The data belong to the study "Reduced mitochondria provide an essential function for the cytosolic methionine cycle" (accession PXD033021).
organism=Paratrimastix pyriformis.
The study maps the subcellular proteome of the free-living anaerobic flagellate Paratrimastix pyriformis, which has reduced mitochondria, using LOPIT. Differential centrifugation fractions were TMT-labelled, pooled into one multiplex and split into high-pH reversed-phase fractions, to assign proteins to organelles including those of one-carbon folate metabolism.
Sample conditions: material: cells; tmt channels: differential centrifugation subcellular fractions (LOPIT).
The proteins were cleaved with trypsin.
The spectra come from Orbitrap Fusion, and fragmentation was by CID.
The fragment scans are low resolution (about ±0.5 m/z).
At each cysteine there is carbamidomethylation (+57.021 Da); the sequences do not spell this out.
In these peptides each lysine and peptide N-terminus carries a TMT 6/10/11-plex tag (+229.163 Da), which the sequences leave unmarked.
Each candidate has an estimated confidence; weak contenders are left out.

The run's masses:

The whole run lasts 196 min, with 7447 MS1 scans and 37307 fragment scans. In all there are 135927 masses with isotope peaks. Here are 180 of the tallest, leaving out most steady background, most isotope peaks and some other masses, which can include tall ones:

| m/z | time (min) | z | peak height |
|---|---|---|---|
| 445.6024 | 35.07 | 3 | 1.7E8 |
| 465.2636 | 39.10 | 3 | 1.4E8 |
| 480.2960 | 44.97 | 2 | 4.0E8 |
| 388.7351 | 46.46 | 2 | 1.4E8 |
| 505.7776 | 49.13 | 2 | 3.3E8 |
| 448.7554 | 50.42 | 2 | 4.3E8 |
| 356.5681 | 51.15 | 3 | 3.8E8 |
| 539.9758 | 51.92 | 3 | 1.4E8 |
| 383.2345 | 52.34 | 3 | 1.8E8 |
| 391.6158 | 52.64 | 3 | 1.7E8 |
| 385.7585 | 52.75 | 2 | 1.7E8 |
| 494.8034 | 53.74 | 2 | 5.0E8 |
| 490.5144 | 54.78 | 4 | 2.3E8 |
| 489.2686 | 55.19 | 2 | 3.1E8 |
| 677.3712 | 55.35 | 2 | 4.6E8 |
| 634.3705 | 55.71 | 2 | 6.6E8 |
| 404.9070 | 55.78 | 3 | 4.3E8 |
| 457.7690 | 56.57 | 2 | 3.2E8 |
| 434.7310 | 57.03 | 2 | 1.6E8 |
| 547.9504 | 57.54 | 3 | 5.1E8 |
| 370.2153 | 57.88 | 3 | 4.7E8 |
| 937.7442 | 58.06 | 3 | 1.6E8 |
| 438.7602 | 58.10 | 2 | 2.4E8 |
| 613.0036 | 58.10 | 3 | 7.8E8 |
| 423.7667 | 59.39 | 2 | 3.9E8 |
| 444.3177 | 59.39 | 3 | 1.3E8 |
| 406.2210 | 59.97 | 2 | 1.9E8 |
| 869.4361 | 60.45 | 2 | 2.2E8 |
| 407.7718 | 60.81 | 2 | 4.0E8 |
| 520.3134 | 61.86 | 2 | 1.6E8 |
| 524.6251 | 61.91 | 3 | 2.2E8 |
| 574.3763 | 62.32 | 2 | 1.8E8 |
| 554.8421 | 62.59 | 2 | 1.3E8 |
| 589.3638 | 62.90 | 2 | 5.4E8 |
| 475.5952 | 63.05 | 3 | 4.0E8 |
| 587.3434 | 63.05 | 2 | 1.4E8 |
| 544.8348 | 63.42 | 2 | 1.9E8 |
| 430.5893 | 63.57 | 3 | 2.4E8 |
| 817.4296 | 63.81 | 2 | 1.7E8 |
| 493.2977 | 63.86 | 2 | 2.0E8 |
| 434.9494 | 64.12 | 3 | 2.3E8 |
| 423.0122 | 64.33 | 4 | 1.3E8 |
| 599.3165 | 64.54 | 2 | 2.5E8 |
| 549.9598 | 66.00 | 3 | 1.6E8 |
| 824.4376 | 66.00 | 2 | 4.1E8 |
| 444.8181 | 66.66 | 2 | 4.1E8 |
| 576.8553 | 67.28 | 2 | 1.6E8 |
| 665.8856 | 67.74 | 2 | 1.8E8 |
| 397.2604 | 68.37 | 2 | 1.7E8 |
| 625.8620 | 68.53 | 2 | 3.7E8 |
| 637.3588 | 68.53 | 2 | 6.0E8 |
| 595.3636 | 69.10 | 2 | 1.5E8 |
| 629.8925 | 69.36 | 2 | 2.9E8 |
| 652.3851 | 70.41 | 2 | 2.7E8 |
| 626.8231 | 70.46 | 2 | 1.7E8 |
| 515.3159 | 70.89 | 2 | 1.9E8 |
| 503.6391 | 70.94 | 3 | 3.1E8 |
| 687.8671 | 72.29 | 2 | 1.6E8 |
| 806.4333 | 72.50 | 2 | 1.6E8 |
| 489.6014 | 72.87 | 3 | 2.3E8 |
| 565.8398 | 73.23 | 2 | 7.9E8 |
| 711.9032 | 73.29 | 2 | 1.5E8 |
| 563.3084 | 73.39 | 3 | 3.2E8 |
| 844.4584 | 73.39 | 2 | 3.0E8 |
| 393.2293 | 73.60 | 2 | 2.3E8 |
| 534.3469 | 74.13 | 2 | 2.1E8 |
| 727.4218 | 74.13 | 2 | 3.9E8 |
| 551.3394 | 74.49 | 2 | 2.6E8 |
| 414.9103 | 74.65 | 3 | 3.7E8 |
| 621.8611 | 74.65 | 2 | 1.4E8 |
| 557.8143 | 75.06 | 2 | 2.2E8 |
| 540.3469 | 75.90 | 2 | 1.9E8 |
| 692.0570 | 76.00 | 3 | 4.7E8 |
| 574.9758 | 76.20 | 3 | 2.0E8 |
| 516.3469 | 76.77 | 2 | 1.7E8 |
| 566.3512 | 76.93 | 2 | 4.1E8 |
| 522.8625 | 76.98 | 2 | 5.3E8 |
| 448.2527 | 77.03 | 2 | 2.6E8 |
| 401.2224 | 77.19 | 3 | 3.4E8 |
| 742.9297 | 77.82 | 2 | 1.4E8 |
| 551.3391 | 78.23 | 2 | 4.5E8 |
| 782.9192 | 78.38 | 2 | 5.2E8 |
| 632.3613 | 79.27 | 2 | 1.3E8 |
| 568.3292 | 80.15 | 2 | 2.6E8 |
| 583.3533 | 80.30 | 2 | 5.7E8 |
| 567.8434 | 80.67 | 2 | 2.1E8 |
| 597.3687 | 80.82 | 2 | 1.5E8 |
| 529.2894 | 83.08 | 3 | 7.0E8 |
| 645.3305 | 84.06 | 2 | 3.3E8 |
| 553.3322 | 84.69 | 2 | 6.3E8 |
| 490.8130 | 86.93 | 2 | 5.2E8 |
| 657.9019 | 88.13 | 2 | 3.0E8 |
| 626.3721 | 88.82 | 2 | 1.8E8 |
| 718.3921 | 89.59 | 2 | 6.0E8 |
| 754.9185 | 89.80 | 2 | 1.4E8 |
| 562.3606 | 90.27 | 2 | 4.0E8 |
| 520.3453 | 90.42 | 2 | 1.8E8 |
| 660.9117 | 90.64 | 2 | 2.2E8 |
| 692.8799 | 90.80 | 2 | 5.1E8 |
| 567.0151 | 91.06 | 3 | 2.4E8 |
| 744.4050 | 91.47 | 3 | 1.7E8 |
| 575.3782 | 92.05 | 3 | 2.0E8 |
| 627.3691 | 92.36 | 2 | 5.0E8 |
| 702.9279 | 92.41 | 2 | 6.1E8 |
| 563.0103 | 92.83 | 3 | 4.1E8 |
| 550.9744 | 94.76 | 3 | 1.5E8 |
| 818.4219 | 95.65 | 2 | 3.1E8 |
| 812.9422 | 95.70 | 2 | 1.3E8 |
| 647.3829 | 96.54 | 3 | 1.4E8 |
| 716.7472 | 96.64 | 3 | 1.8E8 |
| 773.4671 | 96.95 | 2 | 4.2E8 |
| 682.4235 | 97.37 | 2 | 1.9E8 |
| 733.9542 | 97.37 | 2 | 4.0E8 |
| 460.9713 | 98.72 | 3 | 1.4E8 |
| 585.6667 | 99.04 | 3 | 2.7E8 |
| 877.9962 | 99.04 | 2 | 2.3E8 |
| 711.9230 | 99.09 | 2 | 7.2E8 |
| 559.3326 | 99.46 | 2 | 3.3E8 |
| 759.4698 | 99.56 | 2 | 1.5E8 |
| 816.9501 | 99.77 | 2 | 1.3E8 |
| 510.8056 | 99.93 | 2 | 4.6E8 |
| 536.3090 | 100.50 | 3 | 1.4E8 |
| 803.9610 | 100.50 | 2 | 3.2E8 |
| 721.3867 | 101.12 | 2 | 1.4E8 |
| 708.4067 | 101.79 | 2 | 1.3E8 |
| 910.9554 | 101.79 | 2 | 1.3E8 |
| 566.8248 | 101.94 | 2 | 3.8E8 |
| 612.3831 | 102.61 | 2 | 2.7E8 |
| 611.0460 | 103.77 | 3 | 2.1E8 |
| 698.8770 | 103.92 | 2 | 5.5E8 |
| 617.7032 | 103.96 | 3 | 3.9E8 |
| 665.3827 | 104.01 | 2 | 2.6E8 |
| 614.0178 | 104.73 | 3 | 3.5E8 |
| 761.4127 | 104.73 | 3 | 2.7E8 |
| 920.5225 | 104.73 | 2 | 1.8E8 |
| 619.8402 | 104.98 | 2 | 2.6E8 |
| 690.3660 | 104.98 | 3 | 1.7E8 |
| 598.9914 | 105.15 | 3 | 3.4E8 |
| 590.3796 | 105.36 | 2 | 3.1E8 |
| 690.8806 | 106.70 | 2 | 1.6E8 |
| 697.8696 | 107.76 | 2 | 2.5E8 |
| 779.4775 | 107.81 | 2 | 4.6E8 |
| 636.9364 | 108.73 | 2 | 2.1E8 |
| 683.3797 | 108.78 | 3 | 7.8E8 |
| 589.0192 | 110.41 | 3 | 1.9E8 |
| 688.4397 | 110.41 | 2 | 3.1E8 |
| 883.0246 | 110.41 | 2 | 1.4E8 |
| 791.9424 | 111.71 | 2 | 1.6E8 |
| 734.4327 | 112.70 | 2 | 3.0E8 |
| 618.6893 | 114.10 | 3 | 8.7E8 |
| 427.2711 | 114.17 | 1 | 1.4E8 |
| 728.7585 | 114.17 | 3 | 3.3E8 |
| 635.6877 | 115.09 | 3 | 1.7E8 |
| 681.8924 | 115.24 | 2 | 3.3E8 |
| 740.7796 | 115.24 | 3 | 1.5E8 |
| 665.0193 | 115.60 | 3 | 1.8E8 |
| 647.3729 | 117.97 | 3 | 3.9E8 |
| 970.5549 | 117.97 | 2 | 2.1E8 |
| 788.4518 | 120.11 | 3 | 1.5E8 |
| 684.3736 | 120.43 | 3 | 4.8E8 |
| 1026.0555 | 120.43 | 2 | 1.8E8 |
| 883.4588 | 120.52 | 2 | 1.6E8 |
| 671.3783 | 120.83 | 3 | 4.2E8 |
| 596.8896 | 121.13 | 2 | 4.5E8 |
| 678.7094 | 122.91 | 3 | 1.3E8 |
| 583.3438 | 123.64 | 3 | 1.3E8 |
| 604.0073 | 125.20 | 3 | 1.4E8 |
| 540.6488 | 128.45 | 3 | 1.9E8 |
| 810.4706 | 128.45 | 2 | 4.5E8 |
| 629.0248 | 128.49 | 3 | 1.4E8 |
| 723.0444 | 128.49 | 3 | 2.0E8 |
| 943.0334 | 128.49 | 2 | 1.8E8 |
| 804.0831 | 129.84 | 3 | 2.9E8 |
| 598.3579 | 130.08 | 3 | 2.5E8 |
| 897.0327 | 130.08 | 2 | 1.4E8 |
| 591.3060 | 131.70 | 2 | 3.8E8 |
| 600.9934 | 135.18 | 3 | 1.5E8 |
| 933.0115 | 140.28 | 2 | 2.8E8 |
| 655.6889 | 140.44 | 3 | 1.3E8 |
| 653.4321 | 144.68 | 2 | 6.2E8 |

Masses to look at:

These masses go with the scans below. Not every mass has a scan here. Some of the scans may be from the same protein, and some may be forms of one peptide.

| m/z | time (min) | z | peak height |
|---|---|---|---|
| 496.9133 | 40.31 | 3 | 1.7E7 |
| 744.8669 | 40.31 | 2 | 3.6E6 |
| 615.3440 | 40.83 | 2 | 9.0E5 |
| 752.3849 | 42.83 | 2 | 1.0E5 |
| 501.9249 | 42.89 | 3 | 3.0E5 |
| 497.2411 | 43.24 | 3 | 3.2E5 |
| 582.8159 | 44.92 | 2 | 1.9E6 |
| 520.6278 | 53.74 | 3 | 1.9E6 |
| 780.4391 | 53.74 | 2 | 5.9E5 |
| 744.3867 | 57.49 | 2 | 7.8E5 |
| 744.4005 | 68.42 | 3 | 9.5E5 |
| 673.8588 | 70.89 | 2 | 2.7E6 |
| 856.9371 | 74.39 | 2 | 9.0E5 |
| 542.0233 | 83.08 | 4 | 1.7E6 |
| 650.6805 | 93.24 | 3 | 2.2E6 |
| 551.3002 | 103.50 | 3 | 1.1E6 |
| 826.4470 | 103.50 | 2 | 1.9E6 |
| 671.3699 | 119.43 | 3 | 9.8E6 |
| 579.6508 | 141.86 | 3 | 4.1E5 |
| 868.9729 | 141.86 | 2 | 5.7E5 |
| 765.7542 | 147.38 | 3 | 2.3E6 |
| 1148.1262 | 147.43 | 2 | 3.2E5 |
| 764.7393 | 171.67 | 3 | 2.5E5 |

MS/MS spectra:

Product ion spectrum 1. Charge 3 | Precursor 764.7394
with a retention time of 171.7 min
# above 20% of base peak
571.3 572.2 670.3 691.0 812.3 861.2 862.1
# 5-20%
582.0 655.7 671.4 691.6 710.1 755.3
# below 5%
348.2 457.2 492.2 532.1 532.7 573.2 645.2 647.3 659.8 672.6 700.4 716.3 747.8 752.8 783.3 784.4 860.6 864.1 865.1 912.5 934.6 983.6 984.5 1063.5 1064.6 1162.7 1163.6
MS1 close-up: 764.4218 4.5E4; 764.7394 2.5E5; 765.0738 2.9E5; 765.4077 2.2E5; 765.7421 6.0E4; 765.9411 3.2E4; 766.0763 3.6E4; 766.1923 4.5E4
Assignment: QVAMGFAEVFAELVPGGQGR, firm
Source protein: Structural maintenance of chromosomes protein (PAPYR_1950, A0ABQ8UV10)
Peaks accounted for: 492.2 = y10++; 571.3 = y6+; 572.2 = y6+ isotope; 582.0 = b9++; 655.7 = b10++; 670.3 = y7+; 671.4 = y7+ isotope; 691.0 = b11++; 755.3 = b12++; 783.3 = y8+; 784.4 = y8+ isotope; 812.3 = b13++; 861.2 = b14++; 912.5 = y9+; 934.6 = b7+; 983.6 = y10+; 1063.5 = b8+; 1162.7 = b9+

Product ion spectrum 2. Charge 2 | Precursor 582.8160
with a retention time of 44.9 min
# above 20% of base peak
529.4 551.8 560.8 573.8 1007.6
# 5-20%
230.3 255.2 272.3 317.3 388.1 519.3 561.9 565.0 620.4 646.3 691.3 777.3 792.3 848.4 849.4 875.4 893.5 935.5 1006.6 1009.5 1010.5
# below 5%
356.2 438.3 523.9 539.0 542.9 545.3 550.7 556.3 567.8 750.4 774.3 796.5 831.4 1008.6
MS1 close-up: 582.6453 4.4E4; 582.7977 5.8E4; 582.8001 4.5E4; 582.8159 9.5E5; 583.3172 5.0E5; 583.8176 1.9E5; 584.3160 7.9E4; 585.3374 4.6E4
Assignment: SAMTATTPR, firm
Source protein: Uncharacterized protein (PAPYR_3680, A0ABQ8UPR7)
Peaks accounted for: 255.2 = y2-NH3+; 272.3 = y2+; 317.3 = b1+; 356.2 = y3-NH3+; 388.1 = b2+; 519.3 = b3+; 545.3 = y5+; 573.8 = prec-H2O++; 620.4 = b4+; 646.3 = y6+; 691.3 = b5+; 774.3 = b6-H2O+; 777.3 = y7+; 792.3 = b6+; 831.4 = y8-NH3+; 848.4 = y8+; 849.4 = y8+ isotope; 875.4 = b7-H2O+; 893.5 = b7+

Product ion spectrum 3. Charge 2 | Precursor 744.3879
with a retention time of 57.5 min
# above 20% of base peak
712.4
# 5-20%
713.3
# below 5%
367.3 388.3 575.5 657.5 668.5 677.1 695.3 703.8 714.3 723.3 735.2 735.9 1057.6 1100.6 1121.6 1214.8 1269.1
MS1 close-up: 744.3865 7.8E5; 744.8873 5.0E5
Assignment: HMNM(ox)VLENVR, tentative; alternatively HM(ox)NMVLENVR, speculative
The doubt is over which residue is modified.
Source protein: Small nuclear ribonucleoprotein Sm D2 (PAPYR_5668, A0ABQ8UGW1)
Peaks accounted for (top candidate): 367.3 = b1+; 388.3 = y3+; 712.4 = y6-NH3+; 713.3 = y6-NH3+ isotope; 1100.6 = b7+

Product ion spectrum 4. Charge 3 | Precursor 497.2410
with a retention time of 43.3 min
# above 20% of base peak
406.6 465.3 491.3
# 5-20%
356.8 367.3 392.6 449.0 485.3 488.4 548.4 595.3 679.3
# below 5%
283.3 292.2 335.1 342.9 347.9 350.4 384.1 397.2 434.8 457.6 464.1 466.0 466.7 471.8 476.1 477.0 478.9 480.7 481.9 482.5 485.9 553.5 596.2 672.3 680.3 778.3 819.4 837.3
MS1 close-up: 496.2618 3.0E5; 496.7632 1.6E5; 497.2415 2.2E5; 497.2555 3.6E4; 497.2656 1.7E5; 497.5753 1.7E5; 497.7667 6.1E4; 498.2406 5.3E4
Assignment: DHTQ(deam)VMVNCR, firm
Source protein: Small nuclear ribonucleoprotein Sm D2 (PAPYR_5668, A0ABQ8UGW1)
Peaks accounted for: 335.1 = y2+; 356.8 = b4++; 406.6 = b5++; 464.1 = b2-H2O+; 471.8 = b6++; 491.3 = prec-H2O+++; 548.4 = y4+; 679.3 = y5+; 680.3 = y5+ isotope; 778.3 = y6+

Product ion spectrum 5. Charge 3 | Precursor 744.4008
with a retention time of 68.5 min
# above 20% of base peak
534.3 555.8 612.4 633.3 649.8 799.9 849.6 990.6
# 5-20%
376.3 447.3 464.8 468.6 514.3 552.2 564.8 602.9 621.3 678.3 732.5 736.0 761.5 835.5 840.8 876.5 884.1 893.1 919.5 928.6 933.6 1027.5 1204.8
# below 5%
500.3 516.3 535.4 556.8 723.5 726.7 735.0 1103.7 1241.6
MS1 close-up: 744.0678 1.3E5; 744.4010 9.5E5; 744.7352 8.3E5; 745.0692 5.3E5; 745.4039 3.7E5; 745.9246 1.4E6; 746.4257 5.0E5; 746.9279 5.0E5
Assignment: THSVNCVTLGGDQVSAK, firm
Source protein: Structural maintenance of chromosomes protein (PAPYR_1950, A0ABQ8UV10)
Peaks accounted for: 376.3 = y1+; 447.3 = y2+; 464.8 = b6++; 514.3 = b7++; 516.3 = y3-H2O+; 534.3 = y3+; 535.4 = y3+ isotope; 555.8 = b8-H2O++; 564.8 = b8++; 602.9 = y10++; 612.4 = b9-H2O++; 621.3 = b9++; 633.3 = y4+; 649.8 = b10++; 678.3 = b11++; 723.5 = y12-H2O++; 732.5 = y12++; 736.0 = b12++; 761.5 = y5+; 799.9 = b13++; 849.6 = b14++; 876.5 = y6+; 884.1 = b15-H2O++; 893.1 = b15++; 919.5 = b16-H2O++; 928.6 = b6+ or b16++; 933.6 = y7+; 990.6 = y8+; 1027.5 = b7+; 1103.7 = y9+; 1204.8 = y10+; 1241.6 = b9+

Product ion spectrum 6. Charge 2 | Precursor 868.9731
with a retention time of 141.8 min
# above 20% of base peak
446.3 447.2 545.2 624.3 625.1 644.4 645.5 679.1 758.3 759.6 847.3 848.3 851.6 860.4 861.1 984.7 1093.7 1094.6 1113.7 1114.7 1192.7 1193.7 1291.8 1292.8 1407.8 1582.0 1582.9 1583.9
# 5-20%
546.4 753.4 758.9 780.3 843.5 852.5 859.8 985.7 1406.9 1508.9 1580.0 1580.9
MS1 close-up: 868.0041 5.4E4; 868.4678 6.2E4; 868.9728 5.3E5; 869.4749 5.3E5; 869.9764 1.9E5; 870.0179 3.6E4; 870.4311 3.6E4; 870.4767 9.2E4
Assignment: TDVVNLLESAGFSR, firm
Source protein: Structural maintenance of chromosomes protein (PAPYR_1950, A0ABQ8UV10)
Peaks accounted for: 446.3 = b2+; 447.2 = b2+ isotope; 545.2 = b3+; 624.3 = y6+; 625.1 = y6+ isotope; 644.4 = b4+; 645.5 = b4+ isotope; 753.4 = y7+; 758.3 = b5+; 843.5 = a6+; 859.8 = prec-H2O++; 984.7 = b7+; 985.7 = b7+ isotope; 1093.7 = y10+; 1113.7 = b8+; 1114.7 = b8+ isotope; 1192.7 = y11+; 1291.8 = y12+; 1406.9 = y13+

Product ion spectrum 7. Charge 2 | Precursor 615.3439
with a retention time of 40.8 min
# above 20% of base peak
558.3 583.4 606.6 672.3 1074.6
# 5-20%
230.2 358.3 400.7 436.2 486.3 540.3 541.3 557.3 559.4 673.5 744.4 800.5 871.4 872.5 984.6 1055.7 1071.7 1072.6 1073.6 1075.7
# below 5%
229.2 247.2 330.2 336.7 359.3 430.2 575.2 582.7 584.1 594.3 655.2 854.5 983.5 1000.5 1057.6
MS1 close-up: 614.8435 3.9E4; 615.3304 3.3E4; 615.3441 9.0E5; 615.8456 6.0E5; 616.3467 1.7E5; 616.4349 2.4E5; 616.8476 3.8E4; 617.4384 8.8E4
Assignment: QQADQAIAR, firm
Source protein: Structural maintenance of chromosomes protein (PAPYR_1950, A0ABQ8UV10)
Peaks accounted for: 229.2 = y2-NH3+; 330.2 = a1+; 358.3 = b1+; 359.3 = y3+; 430.2 = y4+; 486.3 = b2+; 541.3 = y5-NH3+; 557.3 = b3+; 558.3 = y5+; 559.4 = y5+ isotope; 606.6 = prec-H2O++; 672.3 = b4+; 744.4 = y7+; 800.5 = b5+; 871.4 = b6+; 984.6 = b7+; 1055.7 = b8+

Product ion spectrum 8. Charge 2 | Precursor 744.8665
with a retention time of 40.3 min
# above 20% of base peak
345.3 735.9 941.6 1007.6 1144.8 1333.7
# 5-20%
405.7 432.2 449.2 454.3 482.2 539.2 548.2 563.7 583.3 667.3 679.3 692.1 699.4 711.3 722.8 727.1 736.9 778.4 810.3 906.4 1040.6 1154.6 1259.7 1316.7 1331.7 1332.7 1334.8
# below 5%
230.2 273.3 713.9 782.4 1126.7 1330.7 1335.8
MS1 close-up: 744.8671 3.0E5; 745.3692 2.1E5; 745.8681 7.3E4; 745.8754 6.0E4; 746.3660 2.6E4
Relative to scan 4, this peptide measures about 0.98 Da lighter. The peaks in common include that scan's y4+, y5+ and y6+.
Assignment: DHTQVMVNCR, firm
Source protein: Small nuclear ribonucleoprotein Sm D2 (PAPYR_5668, A0ABQ8UGW1)
Peaks accounted for: 345.3 = b1+; 432.2 = y3-NH3+; 449.2 = y3+; 454.3 = a2+; 482.2 = b2+; 548.2 = y4+; 583.3 = b3+; 679.3 = y5+; 711.3 = b4+; 735.9 = prec-H2O++; 778.4 = y6+; 782.4 = a5+; 810.3 = b5+; 906.4 = y7+; 941.6 = b6+; 1007.6 = y8+; 1040.6 = b7+; 1144.8 = y9+; 1154.6 = b8+

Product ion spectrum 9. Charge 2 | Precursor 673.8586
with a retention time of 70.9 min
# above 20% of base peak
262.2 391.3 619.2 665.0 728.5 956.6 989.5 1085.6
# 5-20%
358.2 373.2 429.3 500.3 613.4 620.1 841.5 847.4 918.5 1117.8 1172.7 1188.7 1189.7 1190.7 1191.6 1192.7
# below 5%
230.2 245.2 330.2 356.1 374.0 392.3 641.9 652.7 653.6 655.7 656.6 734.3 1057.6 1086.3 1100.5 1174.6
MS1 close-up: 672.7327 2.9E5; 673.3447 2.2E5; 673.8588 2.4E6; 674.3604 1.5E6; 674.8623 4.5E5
Assignment: QAALDLDESR, firm
Source protein: Structural maintenance of chromosomes protein (PAPYR_1950, A0ABQ8UV10)
Peaks accounted for: 245.2 = y2-NH3+; 262.2 = y2+; 330.2 = a1+; 358.2 = b1+; 373.2 = y3-H2O+; 391.3 = y3+; 392.3 = y3+ isotope; 429.3 = b2+; 500.3 = b3+; 613.4 = b4+; 619.2 = y5+; 620.1 = y5+ isotope; 665.0 = prec-H2O++; 728.5 = b5+; 734.3 = y6+; 841.5 = b6+; 847.4 = y7+; 918.5 = y8+; 956.6 = b7+; 989.5 = y9+; 1057.6 = a8+; 1085.6 = b8+; 1172.7 = b9+

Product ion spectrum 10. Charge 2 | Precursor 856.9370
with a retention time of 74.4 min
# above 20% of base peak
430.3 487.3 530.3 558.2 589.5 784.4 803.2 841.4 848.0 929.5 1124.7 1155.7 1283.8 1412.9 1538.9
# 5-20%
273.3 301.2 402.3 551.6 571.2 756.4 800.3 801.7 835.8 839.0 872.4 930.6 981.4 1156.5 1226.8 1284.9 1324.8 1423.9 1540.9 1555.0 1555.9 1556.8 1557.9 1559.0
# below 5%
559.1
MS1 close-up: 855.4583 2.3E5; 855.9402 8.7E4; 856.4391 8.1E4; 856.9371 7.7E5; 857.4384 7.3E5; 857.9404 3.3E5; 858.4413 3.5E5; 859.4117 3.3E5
Assignment: AEGAPEGPGESLVDR, firm
Source protein: Structural maintenance of chromosomes protein (PAPYR_1950, A0ABQ8UV10)
Peaks accounted for: 273.3 = a1+; 301.2 = b1+; 402.3 = a2+; 430.3 = b2+; 487.3 = b3+; 558.2 = b4+; 559.1 = b4+ isotope; 571.2 = y5-H2O+; 589.5 = y5+; 756.4 = a6+; 784.4 = b6+; 841.4 = b7+; 848.0 = prec-H2O++; 872.4 = y8+; 929.5 = y9+; 930.6 = y9+ isotope; 1124.7 = b10+; 1155.7 = y11+; 1156.5 = y11+ isotope; 1226.8 = y12+; 1283.8 = y13+; 1284.9 = y13+ isotope; 1324.8 = b12+; 1412.9 = y14+; 1423.9 = b13+; 1538.9 = b14+

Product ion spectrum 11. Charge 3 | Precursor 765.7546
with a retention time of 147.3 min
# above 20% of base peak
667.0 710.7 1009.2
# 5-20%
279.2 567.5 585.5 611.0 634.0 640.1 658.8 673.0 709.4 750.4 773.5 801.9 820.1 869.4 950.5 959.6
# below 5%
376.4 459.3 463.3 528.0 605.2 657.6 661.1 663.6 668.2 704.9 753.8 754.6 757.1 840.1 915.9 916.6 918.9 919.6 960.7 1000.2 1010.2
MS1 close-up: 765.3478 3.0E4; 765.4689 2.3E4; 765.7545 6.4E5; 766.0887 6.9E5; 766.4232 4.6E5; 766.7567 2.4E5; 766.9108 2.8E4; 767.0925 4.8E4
Assignment: AAPVKEDFTQGPMSVLF, firm
Source protein: Small nuclear ribonucleoprotein Sm D2 (PAPYR_5668, A0ABQ8UGW1)
Peaks accounted for: 279.2 = y2+; 463.3 = b5++; 528.0 = b6++; 585.5 = b7++; 658.8 = b8++; 709.4 = b9++; 750.4 = y7+; 773.5 = b10++; 801.9 = b11++; 915.9 = b13++; 959.6 = b14++; 1009.2 = b15++

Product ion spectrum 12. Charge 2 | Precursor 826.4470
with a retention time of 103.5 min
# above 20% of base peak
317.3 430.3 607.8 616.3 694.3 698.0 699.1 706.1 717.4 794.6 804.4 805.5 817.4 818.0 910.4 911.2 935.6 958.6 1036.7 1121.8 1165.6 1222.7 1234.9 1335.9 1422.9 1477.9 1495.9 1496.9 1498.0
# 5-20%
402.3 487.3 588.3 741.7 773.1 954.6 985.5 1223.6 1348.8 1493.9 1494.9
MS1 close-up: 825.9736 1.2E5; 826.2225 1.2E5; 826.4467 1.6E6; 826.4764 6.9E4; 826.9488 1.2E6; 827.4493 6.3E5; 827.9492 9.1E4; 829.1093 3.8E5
Assignment: SIGETLQYINER, firm
Source protein: Structural maintenance of chromosomes protein (PAPYR_1950, A0ABQ8UV10)
Peaks accounted for: 317.3 = b1+; 402.3 = a2+; 430.3 = b2+; 487.3 = b3+; 588.3 = a4+; 616.3 = b4+; 694.3 = y5+; 717.4 = b5+; 817.4 = prec-H2O++; 935.6 = y7+; 958.6 = b7+; 1036.7 = y8+; 1121.8 = b8+; 1165.6 = y9+; 1222.7 = y10+; 1223.6 = y10+ isotope; 1234.9 = b9+; 1335.9 = y11+; 1348.8 = b10+; 1477.9 = b11+

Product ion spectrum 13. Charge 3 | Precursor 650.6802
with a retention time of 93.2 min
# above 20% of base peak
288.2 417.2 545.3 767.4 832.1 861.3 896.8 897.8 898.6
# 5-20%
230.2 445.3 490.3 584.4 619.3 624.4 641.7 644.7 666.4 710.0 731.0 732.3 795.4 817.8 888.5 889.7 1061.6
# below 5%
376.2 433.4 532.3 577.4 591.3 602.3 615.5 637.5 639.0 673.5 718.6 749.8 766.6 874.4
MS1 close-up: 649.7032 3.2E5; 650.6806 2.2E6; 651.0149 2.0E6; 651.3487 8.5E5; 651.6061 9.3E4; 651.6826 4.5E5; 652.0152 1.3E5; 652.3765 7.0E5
Assignment: MEELEAEKDELR, firm
Source protein: Structural maintenance of chromosomes protein (PAPYR_1950, A0ABQ8UV10)
Peaks accounted for: 288.2 = y2+; 417.2 = y3+; 490.3 = b2+; 532.3 = y4+; 545.3 = y7++; 591.3 = a3+; 619.3 = b3+; 644.7 = prec-H2O+++; 666.4 = y9++; 710.0 = b8++; 731.0 = y10++; 767.4 = b9++; 795.4 = y11++; 832.1 = b10++; 888.5 = b11++; 1061.6 = b7+

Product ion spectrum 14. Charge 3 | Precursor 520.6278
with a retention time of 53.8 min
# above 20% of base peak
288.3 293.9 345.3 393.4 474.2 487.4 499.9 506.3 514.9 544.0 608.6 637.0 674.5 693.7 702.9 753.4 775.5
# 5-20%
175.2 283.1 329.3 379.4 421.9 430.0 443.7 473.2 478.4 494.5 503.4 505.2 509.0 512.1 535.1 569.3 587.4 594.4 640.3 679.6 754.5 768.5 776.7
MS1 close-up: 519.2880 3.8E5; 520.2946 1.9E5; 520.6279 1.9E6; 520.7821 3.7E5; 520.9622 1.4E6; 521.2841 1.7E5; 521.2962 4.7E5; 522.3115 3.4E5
Assignment: RAEAQTSLEGLR, firm
Source protein: Structural maintenance of chromosomes protein (PAPYR_1950, A0ABQ8UV10)
Peaks accounted for: 175.2 = y1+; 288.3 = y2+; 293.9 = b3++; 345.3 = y3+; 379.4 = y7-H2O++; 393.4 = b5++; 474.2 = y4+; 478.4 = b7-H2O++; 487.4 = b7++; 514.9 = prec-H2O+++; 535.1 = b8-H2O++; 587.4 = y5+; 608.6 = b9++; 637.0 = b10++; 674.5 = y6+; 693.7 = b11++; 768.5 = b5-NH3+; 775.5 = y7+

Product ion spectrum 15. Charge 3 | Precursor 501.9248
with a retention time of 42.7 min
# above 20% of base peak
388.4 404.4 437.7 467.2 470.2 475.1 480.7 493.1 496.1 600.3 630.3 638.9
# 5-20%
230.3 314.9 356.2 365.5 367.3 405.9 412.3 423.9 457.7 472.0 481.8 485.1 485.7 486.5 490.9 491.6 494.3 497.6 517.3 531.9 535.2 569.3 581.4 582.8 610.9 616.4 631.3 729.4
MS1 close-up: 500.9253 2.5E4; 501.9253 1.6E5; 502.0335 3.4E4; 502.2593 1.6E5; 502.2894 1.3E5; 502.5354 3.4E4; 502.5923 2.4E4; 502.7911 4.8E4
Assignment: HM(ox)NM(ox)VLENVR, firm
Source protein: Small nuclear ribonucleoprotein Sm D2 (PAPYR_5668, A0ABQ8UGW1)
Peaks accounted for: 314.9 = b3++; 365.5 = y6++; 367.3 = b1+; 388.4 = b4++ or y3+; 437.7 = b5++; 517.3 = y4+; 569.3 = y9++; 600.3 = a3+; 630.3 = y5+; 631.3 = y5+ isotope; 729.4 = y6+

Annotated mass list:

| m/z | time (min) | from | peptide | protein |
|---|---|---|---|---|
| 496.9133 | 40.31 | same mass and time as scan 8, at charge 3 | DHTQVMVNCR | Small nuclear ribonucleoprotein Sm D2 (A0ABQ8UGW1) |
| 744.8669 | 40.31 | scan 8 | DHTQVMVNCR | Small nuclear ribonucleoprotein Sm D2 (A0ABQ8UGW1) |
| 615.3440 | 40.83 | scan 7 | QQADQAIAR | Structural maintenance of chromosomes protein (A0ABQ8UV10) |
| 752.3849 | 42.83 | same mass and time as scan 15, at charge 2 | HM(ox)NM(ox)VLENVR | Small nuclear ribonucleoprotein Sm D2 (A0ABQ8UGW1) |
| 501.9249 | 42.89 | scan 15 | HM(ox)NM(ox)VLENVR | Small nuclear ribonucleoprotein Sm D2 (A0ABQ8UGW1) |
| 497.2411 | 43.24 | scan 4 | DHTQ(deam)VMVNCR | Small nuclear ribonucleoprotein Sm D2 (A0ABQ8UGW1) |
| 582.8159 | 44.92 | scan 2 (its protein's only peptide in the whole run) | SAMTATTPR | Uncharacterized protein (A0ABQ8UPR7) (rests on one peptide) |
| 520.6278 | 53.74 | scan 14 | RAEAQTSLEGLR | Structural maintenance of chromosomes protein (A0ABQ8UV10) |
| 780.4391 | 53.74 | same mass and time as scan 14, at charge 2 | RAEAQTSLEGLR | Structural maintenance of chromosomes protein (A0ABQ8UV10) |
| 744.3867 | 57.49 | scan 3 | HMNM(ox)VLENVR (site uncertain) | Small nuclear ribonucleoprotein Sm D2 (A0ABQ8UGW1) |
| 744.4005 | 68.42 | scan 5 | THSVNCVTLGGDQVSAK | Structural maintenance of chromosomes protein (A0ABQ8UV10) |
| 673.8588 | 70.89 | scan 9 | QAALDLDESR | Structural maintenance of chromosomes protein (A0ABQ8UV10) |
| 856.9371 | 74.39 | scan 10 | AEGAPEGPGESLVDR | Structural maintenance of chromosomes protein (A0ABQ8UV10) |
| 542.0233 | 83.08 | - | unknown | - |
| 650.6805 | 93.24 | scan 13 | MEELEAEKDELR | Structural maintenance of chromosomes protein (A0ABQ8UV10) |
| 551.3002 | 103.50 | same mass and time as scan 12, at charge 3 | SIGETLQYINER | Structural maintenance of chromosomes protein (A0ABQ8UV10) |
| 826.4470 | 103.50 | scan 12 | SIGETLQYINER | Structural maintenance of chromosomes protein (A0ABQ8UV10) |
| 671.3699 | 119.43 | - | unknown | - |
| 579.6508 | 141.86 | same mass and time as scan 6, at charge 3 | TDVVNLLESAGFSR | Structural maintenance of chromosomes protein (A0ABQ8UV10) |
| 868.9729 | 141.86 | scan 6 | TDVVNLLESAGFSR | Structural maintenance of chromosomes protein (A0ABQ8UV10) |
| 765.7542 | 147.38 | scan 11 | AAPVKEDFTQGPMSVLF | Small nuclear ribonucleoprotein Sm D2 (A0ABQ8UGW1) |
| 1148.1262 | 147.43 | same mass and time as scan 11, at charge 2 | AAPVKEDFTQGPMSVLF | Small nuclear ribonucleoprotein Sm D2 (A0ABQ8UGW1) |
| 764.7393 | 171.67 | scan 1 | QVAMGFAEVFAELVPGGQGR | Structural maintenance of chromosomes protein (A0ABQ8UV10) |

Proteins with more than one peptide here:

- Scans 1, 5, 6, 7, 9, 10, 12, 13 and 14: 9 peptides of Structural maintenance of chromosomes protein (PAPYR_1950, A0ABQ8UV10). These scans cover residues 137-150, 221-244, 671-687, 766-775, 843-854, 896-904, 1068-1087 and 1231-1245 of its 1380 residues.
- Scans 3, 4, 8, 11 and 15: 3 peptides of Small nuclear ribonucleoprotein Sm D2 (PAPYR_5668, A0ABQ8UGW1). These scans cover residues 16-32, 37-46 and 61-70 of its 113 residues.